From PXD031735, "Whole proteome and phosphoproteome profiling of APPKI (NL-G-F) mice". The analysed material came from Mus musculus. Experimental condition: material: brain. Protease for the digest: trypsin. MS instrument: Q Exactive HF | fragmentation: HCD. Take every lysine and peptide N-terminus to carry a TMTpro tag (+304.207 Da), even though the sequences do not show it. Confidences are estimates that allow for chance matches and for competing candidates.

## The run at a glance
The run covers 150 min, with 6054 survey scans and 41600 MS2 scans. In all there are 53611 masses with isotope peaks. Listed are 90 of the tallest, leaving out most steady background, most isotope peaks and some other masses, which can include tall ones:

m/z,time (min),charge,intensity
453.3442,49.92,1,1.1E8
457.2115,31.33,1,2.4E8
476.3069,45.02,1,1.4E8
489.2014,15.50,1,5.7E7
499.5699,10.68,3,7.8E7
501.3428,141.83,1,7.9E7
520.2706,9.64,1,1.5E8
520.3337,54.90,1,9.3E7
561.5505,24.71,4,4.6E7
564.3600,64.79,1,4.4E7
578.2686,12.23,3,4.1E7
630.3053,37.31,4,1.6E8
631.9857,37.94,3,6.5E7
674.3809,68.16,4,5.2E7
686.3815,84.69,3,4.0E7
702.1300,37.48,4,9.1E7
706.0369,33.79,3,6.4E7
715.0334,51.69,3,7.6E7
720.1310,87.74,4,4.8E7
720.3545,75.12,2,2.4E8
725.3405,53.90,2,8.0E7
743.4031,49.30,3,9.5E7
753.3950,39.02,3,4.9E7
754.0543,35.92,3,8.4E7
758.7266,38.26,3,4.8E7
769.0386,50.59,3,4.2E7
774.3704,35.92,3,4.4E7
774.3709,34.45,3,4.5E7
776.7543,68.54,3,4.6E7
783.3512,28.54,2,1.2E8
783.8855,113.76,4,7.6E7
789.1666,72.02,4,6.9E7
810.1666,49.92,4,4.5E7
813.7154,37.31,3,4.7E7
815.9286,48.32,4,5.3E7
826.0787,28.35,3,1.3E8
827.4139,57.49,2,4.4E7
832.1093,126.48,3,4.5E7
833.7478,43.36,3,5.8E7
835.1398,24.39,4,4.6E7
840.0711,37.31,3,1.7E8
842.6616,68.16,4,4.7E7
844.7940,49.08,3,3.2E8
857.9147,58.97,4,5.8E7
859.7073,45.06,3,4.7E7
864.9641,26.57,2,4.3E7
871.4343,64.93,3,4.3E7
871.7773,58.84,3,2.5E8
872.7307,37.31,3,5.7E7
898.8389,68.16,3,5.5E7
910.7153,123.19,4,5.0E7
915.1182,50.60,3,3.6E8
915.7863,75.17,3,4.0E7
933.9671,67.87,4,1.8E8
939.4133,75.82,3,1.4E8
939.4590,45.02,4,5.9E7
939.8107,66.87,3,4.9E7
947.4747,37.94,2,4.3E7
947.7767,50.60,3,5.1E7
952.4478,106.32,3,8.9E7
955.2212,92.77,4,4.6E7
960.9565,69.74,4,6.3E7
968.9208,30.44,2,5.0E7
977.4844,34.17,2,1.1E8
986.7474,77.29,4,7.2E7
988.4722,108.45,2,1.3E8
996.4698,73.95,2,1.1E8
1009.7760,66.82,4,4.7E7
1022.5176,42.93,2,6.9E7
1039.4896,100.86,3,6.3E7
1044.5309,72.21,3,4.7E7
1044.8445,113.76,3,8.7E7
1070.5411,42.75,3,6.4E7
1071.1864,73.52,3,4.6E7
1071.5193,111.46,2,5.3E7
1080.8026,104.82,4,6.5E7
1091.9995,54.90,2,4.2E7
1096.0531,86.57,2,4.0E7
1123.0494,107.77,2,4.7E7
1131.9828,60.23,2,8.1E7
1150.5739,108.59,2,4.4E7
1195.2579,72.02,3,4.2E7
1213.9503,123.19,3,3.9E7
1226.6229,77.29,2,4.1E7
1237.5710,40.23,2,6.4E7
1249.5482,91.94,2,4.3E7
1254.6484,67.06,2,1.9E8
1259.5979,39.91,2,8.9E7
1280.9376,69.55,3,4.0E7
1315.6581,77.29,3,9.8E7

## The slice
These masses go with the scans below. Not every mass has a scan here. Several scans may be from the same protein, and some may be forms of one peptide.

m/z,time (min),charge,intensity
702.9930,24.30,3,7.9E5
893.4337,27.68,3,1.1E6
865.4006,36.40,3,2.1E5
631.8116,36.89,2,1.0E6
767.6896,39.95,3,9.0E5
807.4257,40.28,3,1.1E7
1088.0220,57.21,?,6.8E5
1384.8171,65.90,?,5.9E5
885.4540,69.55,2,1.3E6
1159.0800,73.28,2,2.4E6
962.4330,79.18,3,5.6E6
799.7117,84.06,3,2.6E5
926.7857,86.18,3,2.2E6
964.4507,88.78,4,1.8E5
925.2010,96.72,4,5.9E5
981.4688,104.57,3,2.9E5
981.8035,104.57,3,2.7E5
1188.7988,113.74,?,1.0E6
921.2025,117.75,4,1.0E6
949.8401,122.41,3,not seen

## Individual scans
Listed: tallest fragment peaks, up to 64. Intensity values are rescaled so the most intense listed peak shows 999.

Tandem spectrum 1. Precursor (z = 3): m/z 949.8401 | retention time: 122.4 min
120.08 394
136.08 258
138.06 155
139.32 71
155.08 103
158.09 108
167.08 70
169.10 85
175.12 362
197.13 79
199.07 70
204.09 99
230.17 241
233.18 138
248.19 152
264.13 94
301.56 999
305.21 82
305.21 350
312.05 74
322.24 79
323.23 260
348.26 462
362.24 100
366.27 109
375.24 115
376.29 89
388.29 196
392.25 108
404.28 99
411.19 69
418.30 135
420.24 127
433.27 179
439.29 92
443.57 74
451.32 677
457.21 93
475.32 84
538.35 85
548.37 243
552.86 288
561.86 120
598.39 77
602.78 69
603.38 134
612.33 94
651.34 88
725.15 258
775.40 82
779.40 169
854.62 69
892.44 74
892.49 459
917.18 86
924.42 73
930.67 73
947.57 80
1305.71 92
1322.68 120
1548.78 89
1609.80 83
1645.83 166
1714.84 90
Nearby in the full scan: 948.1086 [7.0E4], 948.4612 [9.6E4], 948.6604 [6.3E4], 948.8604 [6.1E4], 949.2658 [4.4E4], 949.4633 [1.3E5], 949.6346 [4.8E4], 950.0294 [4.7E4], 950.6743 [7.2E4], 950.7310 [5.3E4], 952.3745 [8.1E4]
Assigned peaks: 892.49 y8, 120.08 imm. F, 175.12 y1, 305.21 tag ion, 552.86 b5-H3PO4++, 433.27 b1, 779.40 y7, 603.38 b3, 375.24 y3, 158.09 y1-NH3, 651.34 y5, 411.19 internal PPES
ID: QGLKS[Phospho]PPESLNDLGAFESLR picked at isotope +1
Certainty: 0.70
Alternative assignments: QGLKSPPES[Phospho]LNDLGAFESLR picked at isotope +1 (prob. 0.15)
Localization is not certain.
Source protein: Syndetin (Vps50, Q8CI71)

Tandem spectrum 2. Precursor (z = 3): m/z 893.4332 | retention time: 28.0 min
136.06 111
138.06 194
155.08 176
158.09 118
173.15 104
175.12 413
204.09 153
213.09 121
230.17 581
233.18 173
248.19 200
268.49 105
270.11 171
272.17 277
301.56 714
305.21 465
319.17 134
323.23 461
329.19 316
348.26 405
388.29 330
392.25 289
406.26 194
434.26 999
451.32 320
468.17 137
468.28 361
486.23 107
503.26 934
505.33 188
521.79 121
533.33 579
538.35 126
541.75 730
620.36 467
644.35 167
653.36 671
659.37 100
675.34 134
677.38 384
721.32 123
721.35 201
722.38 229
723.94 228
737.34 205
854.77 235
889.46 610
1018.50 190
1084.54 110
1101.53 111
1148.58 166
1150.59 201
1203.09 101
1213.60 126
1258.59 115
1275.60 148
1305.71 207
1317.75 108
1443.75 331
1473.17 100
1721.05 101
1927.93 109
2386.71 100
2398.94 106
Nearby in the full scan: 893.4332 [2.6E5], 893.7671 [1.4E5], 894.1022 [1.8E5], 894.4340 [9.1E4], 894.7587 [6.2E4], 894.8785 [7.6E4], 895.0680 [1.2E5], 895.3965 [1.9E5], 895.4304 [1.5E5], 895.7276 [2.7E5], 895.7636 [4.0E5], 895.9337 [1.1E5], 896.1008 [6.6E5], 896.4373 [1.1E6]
Assigned peaks: 434.26 b1, 503.26 y5, 653.36 y10++, 889.46 b6, 533.33 b2, 620.36 b3, 305.21 tag ion, 175.12 y1, 677.38 b4, 468.28 y6++, 1305.71 y10, 406.26 a1, 1018.50 b7, 505.33 a2, 155.08 internal GP, 270.11 internal GPN[Deamidated], 644.35 y10-H2O++, 1275.60 b10-H3PO4, 319.17 y3, 213.09 internal PN[Deamidated], 158.09 y1-NH3, 1101.53 b8-H3PO4, 486.23 y5-NH3, 659.37 b4-H2O
ID: EVSGPN[Deamidated]ET[Phospho]SSPGSEKPSGSR
Certainty: 0.90
Alternative assignments: -
Source protein: SRC kinase signaling inhibitor 1 (Srcin1, Q9QWI6)

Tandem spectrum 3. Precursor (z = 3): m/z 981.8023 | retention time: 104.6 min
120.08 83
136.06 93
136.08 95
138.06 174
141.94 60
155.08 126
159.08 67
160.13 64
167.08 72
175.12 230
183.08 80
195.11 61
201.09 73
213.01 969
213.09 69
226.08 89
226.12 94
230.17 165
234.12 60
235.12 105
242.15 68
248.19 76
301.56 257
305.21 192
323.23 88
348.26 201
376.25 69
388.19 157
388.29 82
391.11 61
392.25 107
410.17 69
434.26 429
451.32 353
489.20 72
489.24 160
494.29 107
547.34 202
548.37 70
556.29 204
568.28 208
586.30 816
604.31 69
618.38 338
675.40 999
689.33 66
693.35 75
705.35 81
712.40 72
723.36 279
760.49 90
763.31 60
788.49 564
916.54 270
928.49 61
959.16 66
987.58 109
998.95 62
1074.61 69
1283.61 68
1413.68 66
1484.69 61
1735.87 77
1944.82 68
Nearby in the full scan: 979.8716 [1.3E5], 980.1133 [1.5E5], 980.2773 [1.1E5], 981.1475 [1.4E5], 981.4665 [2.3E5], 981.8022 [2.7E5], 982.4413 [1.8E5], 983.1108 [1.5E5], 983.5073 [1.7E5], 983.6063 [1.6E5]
Assigned peaks: 675.40 b4, 586.30 y6-H3PO4, 788.49 b5, 434.26 b1, 618.38 b3, 723.36 y7-H3PO4, 916.54 b6, 175.12 y1, 547.34 b2, 305.21 tag ion, 489.24 y5-H3PO4, 388.19 y4-H3PO4, 987.58 b7, 235.12 internal HP, 760.49 a5, 120.08 imm. F, 183.08 internal EA-H2O, 201.09 internal EA, 1074.61 b8, 1283.61 y12-H3PO4, 242.15 internal LQ, 159.08 internal AS
ID: ELAGLQASGTEAEAENFVHPTGSS[Phospho]R picked at isotope +1
Certainty: 0.50
Alternative assignments: ELAGLQASGTEAEAENFVHPTGS[Phospho]SR picked at isotope +1 (prob. 0.40); ELAGLQASGTEAEAENFVHPT[Phospho]GSSR picked at isotope +1 (prob. 0.05)
Localization is not certain.
Source protein: Muscarinic acetylcholine receptor M3 (Chrm3, Q9ERZ3)

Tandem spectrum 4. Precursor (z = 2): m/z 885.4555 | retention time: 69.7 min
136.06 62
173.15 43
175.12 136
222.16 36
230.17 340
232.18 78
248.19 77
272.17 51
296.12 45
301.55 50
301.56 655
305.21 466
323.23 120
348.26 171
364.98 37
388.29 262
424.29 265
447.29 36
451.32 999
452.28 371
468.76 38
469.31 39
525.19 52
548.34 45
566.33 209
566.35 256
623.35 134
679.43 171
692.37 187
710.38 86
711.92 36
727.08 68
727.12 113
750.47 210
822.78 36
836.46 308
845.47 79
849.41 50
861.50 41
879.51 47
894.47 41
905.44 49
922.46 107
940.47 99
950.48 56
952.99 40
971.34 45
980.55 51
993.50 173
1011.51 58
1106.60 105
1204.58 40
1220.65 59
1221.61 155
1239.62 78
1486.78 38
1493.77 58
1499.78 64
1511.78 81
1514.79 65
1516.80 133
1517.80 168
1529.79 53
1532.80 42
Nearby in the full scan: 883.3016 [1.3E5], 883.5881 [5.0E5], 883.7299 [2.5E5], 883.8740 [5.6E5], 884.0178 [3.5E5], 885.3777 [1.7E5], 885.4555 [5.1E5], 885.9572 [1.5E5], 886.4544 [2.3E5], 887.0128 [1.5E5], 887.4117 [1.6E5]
Assigned peaks: 451.32 y1, 305.21 tag ion, 452.28 b1, 836.46 prec-H3PO4++, 424.29 a1, 566.35 y2, 750.47 y4, 566.33 b2, 692.37 b4-H3PO4, 993.50 b7-H3PO4, 679.43 y3, 1221.61 b9-H3PO4, 623.35 b3, 922.46 b6-H3PO4, 1220.65 y9-H3PO4, 980.55 y6, 879.51 y5, 548.34 y2-H2O, 861.50 y5-H2O, 1204.58 y8
ID: FNGS[Phospho]TEALDK
Certainty: 0.50
Alternative assignments: FNGST[Phospho]EALDK (prob. 0.50)
Localization is not certain.
Source protein: Neurabin-2 (Ppp1r9b, Q6R891)

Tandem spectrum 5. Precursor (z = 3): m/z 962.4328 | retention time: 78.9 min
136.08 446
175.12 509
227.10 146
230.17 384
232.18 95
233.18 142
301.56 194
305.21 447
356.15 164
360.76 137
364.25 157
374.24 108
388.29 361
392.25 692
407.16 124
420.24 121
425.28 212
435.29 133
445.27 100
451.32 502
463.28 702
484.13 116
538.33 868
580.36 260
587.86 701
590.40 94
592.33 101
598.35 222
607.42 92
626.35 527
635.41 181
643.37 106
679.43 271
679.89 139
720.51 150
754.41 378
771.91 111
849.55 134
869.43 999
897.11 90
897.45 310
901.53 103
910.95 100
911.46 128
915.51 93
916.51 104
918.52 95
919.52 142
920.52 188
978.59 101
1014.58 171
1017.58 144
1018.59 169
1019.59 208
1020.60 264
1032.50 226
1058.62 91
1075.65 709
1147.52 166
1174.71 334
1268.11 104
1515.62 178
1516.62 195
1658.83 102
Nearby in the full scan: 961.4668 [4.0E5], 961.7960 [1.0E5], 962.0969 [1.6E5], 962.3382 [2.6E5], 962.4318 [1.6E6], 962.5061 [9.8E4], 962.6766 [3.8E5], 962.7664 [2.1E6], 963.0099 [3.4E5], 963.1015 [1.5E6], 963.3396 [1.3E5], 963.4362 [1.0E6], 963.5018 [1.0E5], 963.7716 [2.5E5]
Assigned peaks: 869.43 b5, 538.33 y6++, 1075.65 y6, 463.28 b2, 587.86 y7++, 392.25 b1, 626.35 b3, 175.12 y1, 305.21 tag ion, 136.08 imm. Y, 754.41 b4, 1174.71 y7, 1032.50 b6, 598.35 a3, 425.28 y4++, 1147.52 b7, 356.15 internal PEE, 364.25 a1, 720.51 y3, 227.10 internal PE, 679.89 y9-H3PO4++, 360.76 y3++, 849.55 y4, 435.29 a2, 407.16 internal YQD, 901.53 internal PEELK, 978.59 y5, 445.27 b2-H2O, 590.40 y2-NH3, 607.42 y2, 1058.62 y6-NH3
ID: SAYQDYDS[Phospho]DS[Phospho]DVPEELKR
Certainty: 0.99
Alternative assignments: -
Source protein: Syndetin (Vps50, Q8CI71)

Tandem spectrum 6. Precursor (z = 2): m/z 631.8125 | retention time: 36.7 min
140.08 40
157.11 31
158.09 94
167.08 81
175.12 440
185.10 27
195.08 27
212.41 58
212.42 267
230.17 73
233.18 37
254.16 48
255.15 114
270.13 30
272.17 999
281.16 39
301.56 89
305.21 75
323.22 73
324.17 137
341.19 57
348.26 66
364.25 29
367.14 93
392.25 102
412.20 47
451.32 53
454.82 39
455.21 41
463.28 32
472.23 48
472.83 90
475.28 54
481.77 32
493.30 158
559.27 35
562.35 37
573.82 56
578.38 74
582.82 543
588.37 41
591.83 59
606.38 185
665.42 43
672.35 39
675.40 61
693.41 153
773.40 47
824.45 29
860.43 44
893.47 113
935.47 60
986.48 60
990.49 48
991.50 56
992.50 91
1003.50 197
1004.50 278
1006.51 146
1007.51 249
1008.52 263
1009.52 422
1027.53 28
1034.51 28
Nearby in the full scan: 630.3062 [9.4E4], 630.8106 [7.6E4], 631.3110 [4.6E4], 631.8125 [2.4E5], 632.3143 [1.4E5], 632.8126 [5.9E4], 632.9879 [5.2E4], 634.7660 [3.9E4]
Assigned peaks: 272.17 y2, 582.82 prec-H3PO4++, 175.12 y1, 606.38 b3, 493.30 b2, 693.41 b4, 255.15 y2-NH3, 893.47 b6-H3PO4, 392.25 b1, 158.09 y1-NH3, 305.21 tag ion, 578.38 a3, 675.40 b4-H2O, 341.19 y3-H3PO4, 475.28 b2-H2O, 254.16 y2-H2O, 472.23 y4-H3PO4, 773.40 y7-H3PO4, 665.42 a4, 588.37 b3-H2O, 672.35 y6-H3PO4, 559.27 y5-H3PO4, 157.11 y1-H2O, 364.25 a1, 824.45 b5
ID: STLSMS[Phospho]PR
Certainty: 0.99
Alternative assignments: -
Source protein: Protein phosphatase 1 regulatory subunit 1A (Ppp1r1a, Q9ERT9)

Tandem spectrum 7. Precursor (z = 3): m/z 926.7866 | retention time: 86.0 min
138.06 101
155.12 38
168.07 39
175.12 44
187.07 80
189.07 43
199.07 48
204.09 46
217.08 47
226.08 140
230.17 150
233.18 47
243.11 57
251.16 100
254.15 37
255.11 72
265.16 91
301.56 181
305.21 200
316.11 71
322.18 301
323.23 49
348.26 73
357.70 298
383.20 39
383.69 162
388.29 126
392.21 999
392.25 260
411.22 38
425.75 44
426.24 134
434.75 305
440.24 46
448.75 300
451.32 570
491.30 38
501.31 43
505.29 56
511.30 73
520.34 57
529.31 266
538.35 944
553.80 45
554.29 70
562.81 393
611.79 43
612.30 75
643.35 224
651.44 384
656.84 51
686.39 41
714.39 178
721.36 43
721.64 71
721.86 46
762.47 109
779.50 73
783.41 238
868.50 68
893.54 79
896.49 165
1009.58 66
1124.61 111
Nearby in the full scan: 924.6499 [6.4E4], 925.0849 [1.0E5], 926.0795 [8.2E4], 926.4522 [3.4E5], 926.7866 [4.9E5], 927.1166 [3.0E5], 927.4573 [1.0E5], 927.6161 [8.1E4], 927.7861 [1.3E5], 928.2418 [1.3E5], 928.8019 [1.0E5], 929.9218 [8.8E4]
Assigned peaks: 392.21 b5-H3PO4++, 538.35 y2, 451.32 y1, 562.81 b8-H3PO4++, 651.44 y3, 322.18 b3++, 448.75 b6-H3PO4++, 357.70 b4++, 529.31 b2, 392.25 b1, 783.41 b5-H3PO4, 643.35 b3, 305.21 tag ion, 714.39 b4, 896.49 b6-H3PO4, 1124.61 b8-H3PO4, 762.47 y4-NH3, 265.16 b2++, 187.07 internal GE, 893.54 y5, 612.30 b8++ isotope, 511.30 b2-H2O, 779.50 y4, 316.11 internal GEE, 1009.58 b7-H3PO4, 243.11 internal NQ, 520.34 y2-H2O, 505.29 b7-H3PO4++, 656.84 b10-H3PO4++, 199.07 internal ES-H2O, 217.08 internal ES, 721.86 b11-H3PO4++ isotope, 501.31 a2, 721.36 b11-H3PO4++, 189.07 internal MG, 611.79 b8++, 686.39 a4
ID: SHNAS[Phospho]IIDMGEESENQLSK picked at isotope +1
Certainty: 0.98
Alternative assignments: -
Source protein: Calcium-dependent secretion activator 1 (Cadps, Q80TJ1)

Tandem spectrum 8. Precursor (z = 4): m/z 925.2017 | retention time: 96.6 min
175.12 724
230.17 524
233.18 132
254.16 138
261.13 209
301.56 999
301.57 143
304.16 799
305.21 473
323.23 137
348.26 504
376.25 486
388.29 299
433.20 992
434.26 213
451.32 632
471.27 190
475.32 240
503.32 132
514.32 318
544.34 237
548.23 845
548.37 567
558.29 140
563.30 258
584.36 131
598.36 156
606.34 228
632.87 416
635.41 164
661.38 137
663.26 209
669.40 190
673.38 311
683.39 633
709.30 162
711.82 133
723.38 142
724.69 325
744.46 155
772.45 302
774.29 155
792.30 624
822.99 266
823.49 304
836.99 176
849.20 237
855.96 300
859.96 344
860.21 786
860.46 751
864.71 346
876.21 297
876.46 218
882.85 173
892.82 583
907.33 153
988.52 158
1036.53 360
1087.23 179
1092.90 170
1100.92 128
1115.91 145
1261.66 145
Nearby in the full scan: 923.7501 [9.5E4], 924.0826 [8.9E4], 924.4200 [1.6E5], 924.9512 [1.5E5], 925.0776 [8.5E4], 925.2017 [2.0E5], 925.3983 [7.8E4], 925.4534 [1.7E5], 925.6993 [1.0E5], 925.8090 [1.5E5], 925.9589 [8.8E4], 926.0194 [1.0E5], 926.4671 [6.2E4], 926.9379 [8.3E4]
Assigned peaks: 433.20 y3, 548.23 y4, 304.16 y2, 175.12 y1, 792.30 y6, 348.26 a1, 376.25 b1, 305.21 tag ion, 514.32 b7-H3PO4++, 673.38 b4-H3PO4, 772.45 b5-H3PO4, 563.30 b7++, 475.32 b2, 544.34 b3-H3PO4, 663.26 y5, 598.36 b9-H3PO4++, 774.29 y6-H2O, 907.33 y7
ID: AVS[Phospho]EVVRPAST[Phospho]PPIM[Oxidation]ASAIKDEDDEER picked at isotope +1
Certainty: 0.65
Alternative assignments: AVS[Phospho]EVVRPAS[Phospho]TPPIM[Oxidation]ASAIKDEDDEER picked at isotope +1 (prob. 0.20); AVS[Phospho]EVVRPASTPPIM[Oxidation]AS[Phospho]AIKDEDDEER picked at isotope +1 (prob. 0.15)
Localization is not certain.
Source protein: SRC kinase signaling inhibitor 1 (Srcin1, Q9QWI6)

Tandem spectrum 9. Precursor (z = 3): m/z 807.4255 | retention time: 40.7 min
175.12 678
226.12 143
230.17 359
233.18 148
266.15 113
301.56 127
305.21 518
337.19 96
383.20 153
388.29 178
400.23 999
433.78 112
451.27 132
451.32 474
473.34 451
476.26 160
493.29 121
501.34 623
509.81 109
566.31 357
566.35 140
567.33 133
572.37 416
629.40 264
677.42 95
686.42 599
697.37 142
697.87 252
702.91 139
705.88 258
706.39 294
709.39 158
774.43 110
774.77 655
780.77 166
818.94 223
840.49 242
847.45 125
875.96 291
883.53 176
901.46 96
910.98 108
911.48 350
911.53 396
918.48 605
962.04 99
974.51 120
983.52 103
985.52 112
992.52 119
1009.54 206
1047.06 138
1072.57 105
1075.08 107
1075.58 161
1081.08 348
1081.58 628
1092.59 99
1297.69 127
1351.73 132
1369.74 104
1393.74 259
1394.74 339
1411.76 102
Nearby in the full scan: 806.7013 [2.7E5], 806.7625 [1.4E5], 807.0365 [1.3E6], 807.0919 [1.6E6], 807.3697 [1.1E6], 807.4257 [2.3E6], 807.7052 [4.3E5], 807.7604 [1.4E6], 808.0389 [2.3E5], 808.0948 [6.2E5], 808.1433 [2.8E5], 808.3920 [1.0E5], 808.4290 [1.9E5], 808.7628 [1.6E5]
Assigned peaks: no assignments
ID: unidentified

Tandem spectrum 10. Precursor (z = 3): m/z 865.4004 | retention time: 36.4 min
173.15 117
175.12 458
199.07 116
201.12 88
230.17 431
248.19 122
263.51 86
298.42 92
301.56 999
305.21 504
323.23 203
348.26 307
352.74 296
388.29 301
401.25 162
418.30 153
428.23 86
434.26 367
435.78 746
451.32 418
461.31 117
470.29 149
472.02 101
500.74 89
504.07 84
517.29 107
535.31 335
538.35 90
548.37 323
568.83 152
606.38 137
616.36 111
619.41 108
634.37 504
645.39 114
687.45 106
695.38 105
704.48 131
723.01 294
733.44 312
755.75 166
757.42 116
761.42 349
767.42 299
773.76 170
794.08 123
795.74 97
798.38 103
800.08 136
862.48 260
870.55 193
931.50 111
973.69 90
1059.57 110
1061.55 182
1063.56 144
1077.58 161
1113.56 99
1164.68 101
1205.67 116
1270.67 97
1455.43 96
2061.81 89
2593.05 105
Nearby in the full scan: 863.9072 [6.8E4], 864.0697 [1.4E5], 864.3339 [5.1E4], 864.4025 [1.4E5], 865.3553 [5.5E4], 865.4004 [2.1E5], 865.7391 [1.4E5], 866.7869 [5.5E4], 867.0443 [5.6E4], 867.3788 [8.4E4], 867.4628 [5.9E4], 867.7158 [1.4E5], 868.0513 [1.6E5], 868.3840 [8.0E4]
Assigned peaks: 435.78 y5-H3PO4++, 305.21 tag ion, 634.37 b3, 175.12 y1, 434.26 b1, 535.31 b2, 733.44 b4, 352.74 y3++, 862.48 b5, 870.55 y5-H3PO4, 1077.58 b7, 606.38 a3, 704.48 y3, 616.36 b3-H2O, 931.50 b6-H2O, 1059.57 b7-H2O, 517.29 b2-H2O, 687.45 y3-NH3
ID: ETVVESQSS[Phospho]QS[Phospho]PS[Phospho]PKR
Certainty: 0.60
Alternative assignments: ETVVESQS[Phospho]SQS[Phospho]PS[Phospho]PKR (prob. 0.25); ETVVES[Phospho]QSSQS[Phospho]PS[Phospho]PKR (prob. 0.05)
Localization is not certain.
Source protein: MKIAA3013 protein (Scaf11, Q6ZPE9)

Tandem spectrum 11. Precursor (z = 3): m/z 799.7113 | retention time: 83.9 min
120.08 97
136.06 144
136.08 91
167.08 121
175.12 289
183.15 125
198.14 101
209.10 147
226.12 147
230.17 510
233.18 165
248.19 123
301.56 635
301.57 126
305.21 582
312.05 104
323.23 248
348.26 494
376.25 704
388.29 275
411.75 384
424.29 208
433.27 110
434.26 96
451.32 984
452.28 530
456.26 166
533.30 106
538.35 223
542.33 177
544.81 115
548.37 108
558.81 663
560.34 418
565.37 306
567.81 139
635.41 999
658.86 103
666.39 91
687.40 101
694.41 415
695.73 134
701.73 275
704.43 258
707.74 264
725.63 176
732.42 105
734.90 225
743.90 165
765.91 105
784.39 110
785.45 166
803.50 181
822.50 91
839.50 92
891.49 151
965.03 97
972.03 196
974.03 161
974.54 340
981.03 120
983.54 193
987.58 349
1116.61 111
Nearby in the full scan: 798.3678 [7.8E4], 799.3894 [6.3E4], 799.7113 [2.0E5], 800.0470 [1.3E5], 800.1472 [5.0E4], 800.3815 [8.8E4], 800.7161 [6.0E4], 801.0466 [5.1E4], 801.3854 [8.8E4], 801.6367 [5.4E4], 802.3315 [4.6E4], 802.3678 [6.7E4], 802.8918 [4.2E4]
Assigned peaks: 635.41 y3, 451.32 y1, 305.21 tag ion, 452.28 b1, 694.41 b3, 565.37 b2, 704.43 y4-H3PO4, 538.35 y2, 424.29 a1, 803.50 y5-H3PO4, 891.49 b5-H2O, 567.81 b7-H3PO4++, 784.39 y4-H2O, 533.30 b6++, 120.08 imm. F
ID: FLEQSRS[Phospho]PS[Phospho]VS[Phospho]PSK
Certainty: 0.75
Alternative assignments: FLEQS[Phospho]RS[Phospho]PSVS[Phospho]PSK (prob. 0.20)
Localization is not certain.
Source protein: Syndetin (Vps50, Q8CI71)

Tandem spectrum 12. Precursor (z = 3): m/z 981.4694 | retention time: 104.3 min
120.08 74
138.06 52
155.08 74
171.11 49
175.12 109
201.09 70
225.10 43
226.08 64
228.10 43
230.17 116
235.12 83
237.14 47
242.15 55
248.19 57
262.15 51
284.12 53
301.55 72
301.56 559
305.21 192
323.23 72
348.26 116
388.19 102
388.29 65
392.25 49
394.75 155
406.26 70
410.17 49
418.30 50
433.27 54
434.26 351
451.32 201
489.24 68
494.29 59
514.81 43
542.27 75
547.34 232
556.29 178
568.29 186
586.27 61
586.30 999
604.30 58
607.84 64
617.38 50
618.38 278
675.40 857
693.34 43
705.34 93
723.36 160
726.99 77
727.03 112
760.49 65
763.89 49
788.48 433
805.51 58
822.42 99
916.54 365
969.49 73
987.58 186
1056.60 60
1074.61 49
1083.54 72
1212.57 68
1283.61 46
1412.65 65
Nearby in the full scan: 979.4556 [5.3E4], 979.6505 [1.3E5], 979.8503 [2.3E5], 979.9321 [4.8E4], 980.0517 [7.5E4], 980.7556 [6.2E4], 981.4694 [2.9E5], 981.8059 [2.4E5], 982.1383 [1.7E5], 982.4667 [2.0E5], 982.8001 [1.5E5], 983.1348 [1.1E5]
Assigned peaks: 586.30 y6-H3PO4, 675.40 b4, 788.48 b5, 916.54 b6, 434.26 b1, 618.38 b3, 547.34 b2, 305.21 tag ion, 987.58 b7, 723.36 y7-H3PO4, 175.12 y1, 388.19 y4-H3PO4, 822.42 y8-H3PO4, 235.12 internal HP, 542.27 y10-H3PO4++, 120.08 imm. F, 969.49 y9-H3PO4, 1083.54 y10-H3PO4, 406.26 a1, 201.09 internal EA, 489.24 y5-H3PO4, 1212.57 y11-H3PO4, 760.49 a5, 1412.65 y13-H3PO4, 1056.60 b8-H2O, 242.15 internal LQ, 262.15 y2, 1074.61 b8, 171.11 internal GL, 237.14 internal VH, 1283.61 y12-H3PO4
ID: ELAGLQASGTEAEAENFVHPTGS[Phospho]SR
Certainty: 0.75
Alternative assignments: ELAGLQASGTEAEAENFVHPT[Phospho]GSSR (prob. 0.15); ELAGLQASGTEAEAENFVHPTGSS[Phospho]R (prob. 0.10)
Localization is not certain.
Source protein: Muscarinic acetylcholine receptor M3 (Chrm3, Q9ERZ3)

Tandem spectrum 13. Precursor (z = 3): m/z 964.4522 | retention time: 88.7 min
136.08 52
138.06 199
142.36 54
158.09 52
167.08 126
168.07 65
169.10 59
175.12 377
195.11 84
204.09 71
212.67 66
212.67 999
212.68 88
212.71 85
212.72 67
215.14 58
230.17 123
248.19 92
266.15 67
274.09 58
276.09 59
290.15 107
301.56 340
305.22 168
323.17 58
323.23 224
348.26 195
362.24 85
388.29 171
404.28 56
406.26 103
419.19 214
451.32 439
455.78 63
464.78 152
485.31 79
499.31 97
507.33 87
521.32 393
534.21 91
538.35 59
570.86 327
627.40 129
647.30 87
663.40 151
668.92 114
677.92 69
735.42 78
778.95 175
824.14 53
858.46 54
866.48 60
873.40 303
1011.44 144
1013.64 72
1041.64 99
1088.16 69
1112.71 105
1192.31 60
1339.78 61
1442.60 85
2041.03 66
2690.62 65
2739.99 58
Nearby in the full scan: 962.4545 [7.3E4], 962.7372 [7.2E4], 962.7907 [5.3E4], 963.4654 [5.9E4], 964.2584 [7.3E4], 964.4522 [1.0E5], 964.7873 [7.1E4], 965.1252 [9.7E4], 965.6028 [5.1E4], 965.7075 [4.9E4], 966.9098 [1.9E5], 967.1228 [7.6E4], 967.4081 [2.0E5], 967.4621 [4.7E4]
Assigned peaks: 521.32 b7++, 175.12 y1, 570.86 b8++, 873.40 y7, 419.19 y3, 778.95 b12++, 305.22 tag ion, 464.78 b6++, 627.40 b9++, 668.92 b10-H2O++, 290.15 y2, 1041.64 b7, 534.21 y4, 647.30 y5, 1013.64 a7, 677.92 b10++, 455.78 b6-H2O++, 158.09 y1-NH3
ID: RPTPATLVLTSDQS[Phospho]S[Phospho]PEIDEDR
Certainty: 0.90
Alternative assignments: -
Source protein: Protein phosphatase 1 regulatory subunit 1A (Ppp1r1a, Q9ERT9)

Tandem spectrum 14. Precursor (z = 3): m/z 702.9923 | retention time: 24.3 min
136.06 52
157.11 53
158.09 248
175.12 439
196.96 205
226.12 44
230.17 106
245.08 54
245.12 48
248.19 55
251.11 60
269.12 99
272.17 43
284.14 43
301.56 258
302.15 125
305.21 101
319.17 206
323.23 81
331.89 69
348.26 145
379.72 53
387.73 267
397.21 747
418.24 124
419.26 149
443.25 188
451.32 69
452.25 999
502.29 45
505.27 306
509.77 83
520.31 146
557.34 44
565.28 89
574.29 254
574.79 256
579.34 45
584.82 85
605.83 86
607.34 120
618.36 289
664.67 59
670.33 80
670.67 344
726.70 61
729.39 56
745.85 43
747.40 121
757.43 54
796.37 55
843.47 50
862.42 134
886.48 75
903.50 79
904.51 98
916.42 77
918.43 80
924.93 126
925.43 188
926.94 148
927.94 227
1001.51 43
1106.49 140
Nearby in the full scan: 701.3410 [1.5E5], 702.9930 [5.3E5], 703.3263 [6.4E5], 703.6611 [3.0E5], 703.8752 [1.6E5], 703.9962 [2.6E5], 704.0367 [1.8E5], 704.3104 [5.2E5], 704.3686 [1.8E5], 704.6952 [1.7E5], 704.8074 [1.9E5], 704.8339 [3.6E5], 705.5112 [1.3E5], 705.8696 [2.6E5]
Assigned peaks: 452.25 y8++, 175.12 y1, 505.27 y5, 618.36 y6, 387.73 y7++, 574.79 y10++ isotope, 574.29 y10++, 158.09 y1-NH3, 319.17 y3, 443.25 y8-H2O++, 419.26 b1, 520.31 b2, 1106.49 b8-H3PO4, 862.42 b6-H3PO4, 302.15 y3-NH3, 418.24 y4, 747.40 b5-H3PO4, 607.34 b3, 305.21 tag ion, 565.28 y10-H2O++, 509.77 y9++, 670.33 prec-H3PO4+++, 903.50 y8, 886.48 y8-NH3, 757.43 y7-NH3, 245.08 internal DE, 157.11 y1-H2O, 245.12 y2-NH3, 579.34 a3, 502.29 b2-H2O, 1001.51 y9-NH3
ID: NTSAS[Phospho]DEDERLSVGSR
Certainty: 0.95
Alternative assignments: -
Source protein: Isoform 2 of Leucine-rich repeat flightless-interacting protein 1 (Lrrfip1, Q3UZ39-2) (or a close relative)

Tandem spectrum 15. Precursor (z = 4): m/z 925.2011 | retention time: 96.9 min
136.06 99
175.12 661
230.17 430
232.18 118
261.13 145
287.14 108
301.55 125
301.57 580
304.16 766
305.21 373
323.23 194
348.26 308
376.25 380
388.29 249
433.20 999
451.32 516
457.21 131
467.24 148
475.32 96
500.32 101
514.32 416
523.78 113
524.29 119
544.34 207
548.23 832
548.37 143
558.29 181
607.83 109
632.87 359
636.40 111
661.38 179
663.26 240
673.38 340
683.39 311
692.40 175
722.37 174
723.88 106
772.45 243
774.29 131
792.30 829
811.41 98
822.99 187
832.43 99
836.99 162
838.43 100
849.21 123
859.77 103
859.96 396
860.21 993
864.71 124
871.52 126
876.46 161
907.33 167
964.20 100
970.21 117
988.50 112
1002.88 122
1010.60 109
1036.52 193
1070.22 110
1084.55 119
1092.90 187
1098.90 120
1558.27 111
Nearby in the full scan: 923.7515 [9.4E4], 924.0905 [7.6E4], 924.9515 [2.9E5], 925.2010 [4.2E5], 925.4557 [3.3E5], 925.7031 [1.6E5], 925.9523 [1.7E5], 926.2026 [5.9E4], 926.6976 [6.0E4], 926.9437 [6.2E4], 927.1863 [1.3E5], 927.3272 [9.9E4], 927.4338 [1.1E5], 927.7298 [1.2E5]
Assigned peaks: 433.20 y3, 548.23 y4, 792.30 y6, 304.16 y2, 175.12 y1, 514.32 b7-H3PO4++, 376.25 b1, 305.21 tag ion, 673.38 b4-H3PO4, 348.26 a1, 772.45 b5-H3PO4, 663.26 y5, 544.34 b3-H3PO4, 692.40 b11-H3PO4++, 907.33 y7, 261.13 internal IM[Oxidation], 774.29 y6-H2O, 871.52 b6-H3PO4, 287.14 y2-NH3, 475.32 b2
ID: AVS[Phospho]EVVRPASTPPIM[Oxidation]AS[Phospho]AIKDEDDEER picked at isotope +1
Certainty: 0.75
Alternative assignments: AVS[Phospho]EVVRPAST[Phospho]PPIM[Oxidation]ASAIKDEDDEER picked at isotope +1 (prob. 0.20); AVS[Phospho]EVVRPAS[Phospho]TPPIM[Oxidation]ASAIKDEDDEER picked at isotope +1 (prob. 0.05)
Localization is not certain.
Source protein: SRC kinase signaling inhibitor 1 (Srcin1, Q9QWI6)

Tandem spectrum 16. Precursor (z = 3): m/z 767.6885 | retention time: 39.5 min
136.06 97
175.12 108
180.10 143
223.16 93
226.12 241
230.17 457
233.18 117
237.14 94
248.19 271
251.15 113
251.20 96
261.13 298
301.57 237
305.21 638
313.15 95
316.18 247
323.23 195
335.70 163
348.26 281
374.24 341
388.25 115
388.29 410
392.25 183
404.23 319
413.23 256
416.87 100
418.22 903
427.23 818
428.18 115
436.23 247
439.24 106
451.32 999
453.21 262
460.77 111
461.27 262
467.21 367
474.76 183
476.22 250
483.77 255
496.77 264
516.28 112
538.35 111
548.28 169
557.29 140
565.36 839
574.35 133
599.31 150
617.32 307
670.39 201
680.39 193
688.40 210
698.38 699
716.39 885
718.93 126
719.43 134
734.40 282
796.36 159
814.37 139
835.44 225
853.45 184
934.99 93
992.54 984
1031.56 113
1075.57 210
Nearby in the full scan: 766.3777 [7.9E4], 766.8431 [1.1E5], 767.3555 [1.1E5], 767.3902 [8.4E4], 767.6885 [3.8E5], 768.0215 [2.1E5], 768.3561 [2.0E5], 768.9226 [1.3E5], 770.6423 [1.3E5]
Assigned peaks: no assignments
ID: none found

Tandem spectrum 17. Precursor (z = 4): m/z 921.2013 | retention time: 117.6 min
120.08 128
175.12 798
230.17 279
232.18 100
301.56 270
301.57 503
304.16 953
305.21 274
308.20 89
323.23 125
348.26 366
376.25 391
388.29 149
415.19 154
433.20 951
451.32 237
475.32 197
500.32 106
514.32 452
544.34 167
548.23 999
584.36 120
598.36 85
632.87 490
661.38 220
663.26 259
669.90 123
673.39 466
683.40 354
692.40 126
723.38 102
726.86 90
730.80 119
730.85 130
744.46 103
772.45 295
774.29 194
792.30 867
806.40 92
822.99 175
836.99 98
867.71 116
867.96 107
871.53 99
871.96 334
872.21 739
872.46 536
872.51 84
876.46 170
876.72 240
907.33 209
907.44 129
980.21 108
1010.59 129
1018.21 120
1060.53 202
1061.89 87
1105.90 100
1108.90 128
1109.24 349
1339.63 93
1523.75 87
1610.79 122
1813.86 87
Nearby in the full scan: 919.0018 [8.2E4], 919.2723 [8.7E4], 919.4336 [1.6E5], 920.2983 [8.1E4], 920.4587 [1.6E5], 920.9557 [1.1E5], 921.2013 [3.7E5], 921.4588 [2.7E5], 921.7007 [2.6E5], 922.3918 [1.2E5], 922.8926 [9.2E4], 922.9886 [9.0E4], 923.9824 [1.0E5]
Assigned peaks: 548.23 y4, 304.16 y2, 433.20 y3, 792.30 y6, 175.12 y1, 673.39 b4-H3PO4, 514.32 b7-H3PO4++, 376.25 b1, 348.26 a1, 772.45 b5-H3PO4, 305.21 tag ion, 663.26 y5, 907.33 y7, 1060.53 y16++, 475.32 b2, 774.29 y6-H2O, 544.34 b3-H3PO4, 415.19 y3-H2O, 730.85 b10++, 1610.79 y11, 871.53 b6-H3PO4, 1339.63 y8, 726.86 y9++, 308.20 internal PPI, 1523.75 y10, 598.36 b9-H3PO4++
ID: AVS[Phospho]EVVRPAS[Phospho]TPPIMASAIKDEDDEER picked at isotope +1
Certainty: 0.60
Alternative assignments: AVS[Phospho]EVVRPAST[Phospho]PPIMASAIKDEDDEER picked at isotope +1 (prob. 0.35)
Localization is not certain.
Source protein: SRC kinase signaling inhibitor 1 (Srcin1, Q9QWI6)

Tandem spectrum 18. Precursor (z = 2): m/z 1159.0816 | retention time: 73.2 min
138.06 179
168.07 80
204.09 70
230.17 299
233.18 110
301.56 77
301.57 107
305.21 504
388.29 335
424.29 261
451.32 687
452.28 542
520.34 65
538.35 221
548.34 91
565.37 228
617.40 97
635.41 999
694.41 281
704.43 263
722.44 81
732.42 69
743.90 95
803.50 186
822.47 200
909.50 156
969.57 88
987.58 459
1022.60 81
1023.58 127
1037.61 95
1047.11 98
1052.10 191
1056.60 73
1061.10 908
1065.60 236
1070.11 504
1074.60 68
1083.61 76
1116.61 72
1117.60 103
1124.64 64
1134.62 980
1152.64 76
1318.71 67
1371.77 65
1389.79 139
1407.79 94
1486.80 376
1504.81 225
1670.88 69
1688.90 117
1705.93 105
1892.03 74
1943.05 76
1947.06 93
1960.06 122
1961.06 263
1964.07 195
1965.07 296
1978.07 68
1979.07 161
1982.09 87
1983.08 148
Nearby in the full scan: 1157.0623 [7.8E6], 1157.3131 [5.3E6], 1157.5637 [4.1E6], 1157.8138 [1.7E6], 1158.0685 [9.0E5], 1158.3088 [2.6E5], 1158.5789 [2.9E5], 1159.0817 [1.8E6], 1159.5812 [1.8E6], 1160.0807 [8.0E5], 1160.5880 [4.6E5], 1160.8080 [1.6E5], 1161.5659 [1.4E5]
Assigned peaks: 635.41 y3, 1134.62 b7-H3PO4, 451.32 y1, 452.28 b1, 305.21 tag ion, 987.58 y7-H3PO4, 694.41 b3, 704.43 y4-H3PO4, 424.29 a1, 1065.60 b6, 565.37 b2, 538.35 y2, 822.47 b4, 803.50 y5-H3PO4, 909.50 b5, 617.40 y3-H2O, 1037.61 a6, 1318.71 b9-H3PO4, 520.34 y2-H2O
ID: FLEQSRS[Phospho]PSVS[Phospho]PSK
Certainty: 0.55
Alternative assignments: FLEQSRSPS[Phospho]VS[Phospho]PSK (prob. 0.40)
Localization is not certain.
Source protein: Syndetin (Vps50, Q8CI71)

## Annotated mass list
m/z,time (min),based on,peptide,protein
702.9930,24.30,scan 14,NTSAS[Phospho]DEDERLSVGSR,Lrrfip1 (or a close relative)
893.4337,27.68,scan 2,EVSGPN[Deamidated]ET[Phospho]SSPGSEKPSGSR,Srcin1
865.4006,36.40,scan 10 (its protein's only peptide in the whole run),ETVVESQSS[Phospho]QS[Phospho]PS[Phospho]PKR (site uncertain),Scaf11 (rests on one peptide)
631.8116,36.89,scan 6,STLSMS[Phospho]PR,Ppp1r1a
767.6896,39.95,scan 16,no label,-
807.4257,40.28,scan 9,no label,-
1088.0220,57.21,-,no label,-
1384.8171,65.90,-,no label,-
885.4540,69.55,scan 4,FNGS[Phospho]TEALDK (site uncertain),Ppp1r9b
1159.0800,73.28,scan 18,FLEQSRS[Phospho]PSVS[Phospho]PSK (site uncertain),Vps50
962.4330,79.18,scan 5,SAYQDYDS[Phospho]DS[Phospho]DVPEELKR,Vps50
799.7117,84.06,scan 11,FLEQSRS[Phospho]PS[Phospho]VS[Phospho]PSK (site uncertain),Vps50
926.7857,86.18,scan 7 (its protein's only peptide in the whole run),SHNAS[Phospho]IIDMGEESENQLSK picked at isotope +1,Cadps (rests on one peptide)
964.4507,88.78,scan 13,RPTPATLVLTSDQS[Phospho]S[Phospho]PEIDEDR,Ppp1r1a
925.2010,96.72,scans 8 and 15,AVS[Phospho]EVVRPASTPPIM[Oxidation]AS[Phospho]AIKDEDDEER picked at isotope +1 (site uncertain),Srcin1
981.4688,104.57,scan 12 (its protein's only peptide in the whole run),ELAGLQASGTEAEAENFVHPTGS[Phospho]SR (site uncertain),Chrm3 (rests on one peptide)
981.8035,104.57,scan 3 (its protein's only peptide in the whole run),ELAGLQASGTEAEAENFVHPTGSS[Phospho]R picked at isotope +1 (site uncertain),Chrm3 (rests on one peptide)
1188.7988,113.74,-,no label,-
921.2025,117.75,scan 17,AVS[Phospho]EVVRPAS[Phospho]TPPIMASAIKDEDDEER picked at isotope +1 (site uncertain),Srcin1
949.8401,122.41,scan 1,QGLKS[Phospho]PPESLNDLGAFESLR picked at isotope +1 (site uncertain),Vps50

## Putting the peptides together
- Scans 1, 5, 11 and 18: 3 peptides of Syndetin (Vps50, Q8CI71). These scans cover residues 11-30, 488-501 and 552-569 of its 964 residues.
- Scans 2, 8, 15 and 17: 2 peptides of SRC kinase signaling inhibitor 1 (Srcin1, Q9QWI6). These scans cover residues 1125-1151 and 1213-1232 of its 1250 residues.
- Scans 6 and 13: 2 peptides of Protein phosphatase 1 regulatory subunit 1A (Ppp1r1a, Q9ERT9). These scans cover residues 33-54 and 62-69 of its 171 residues.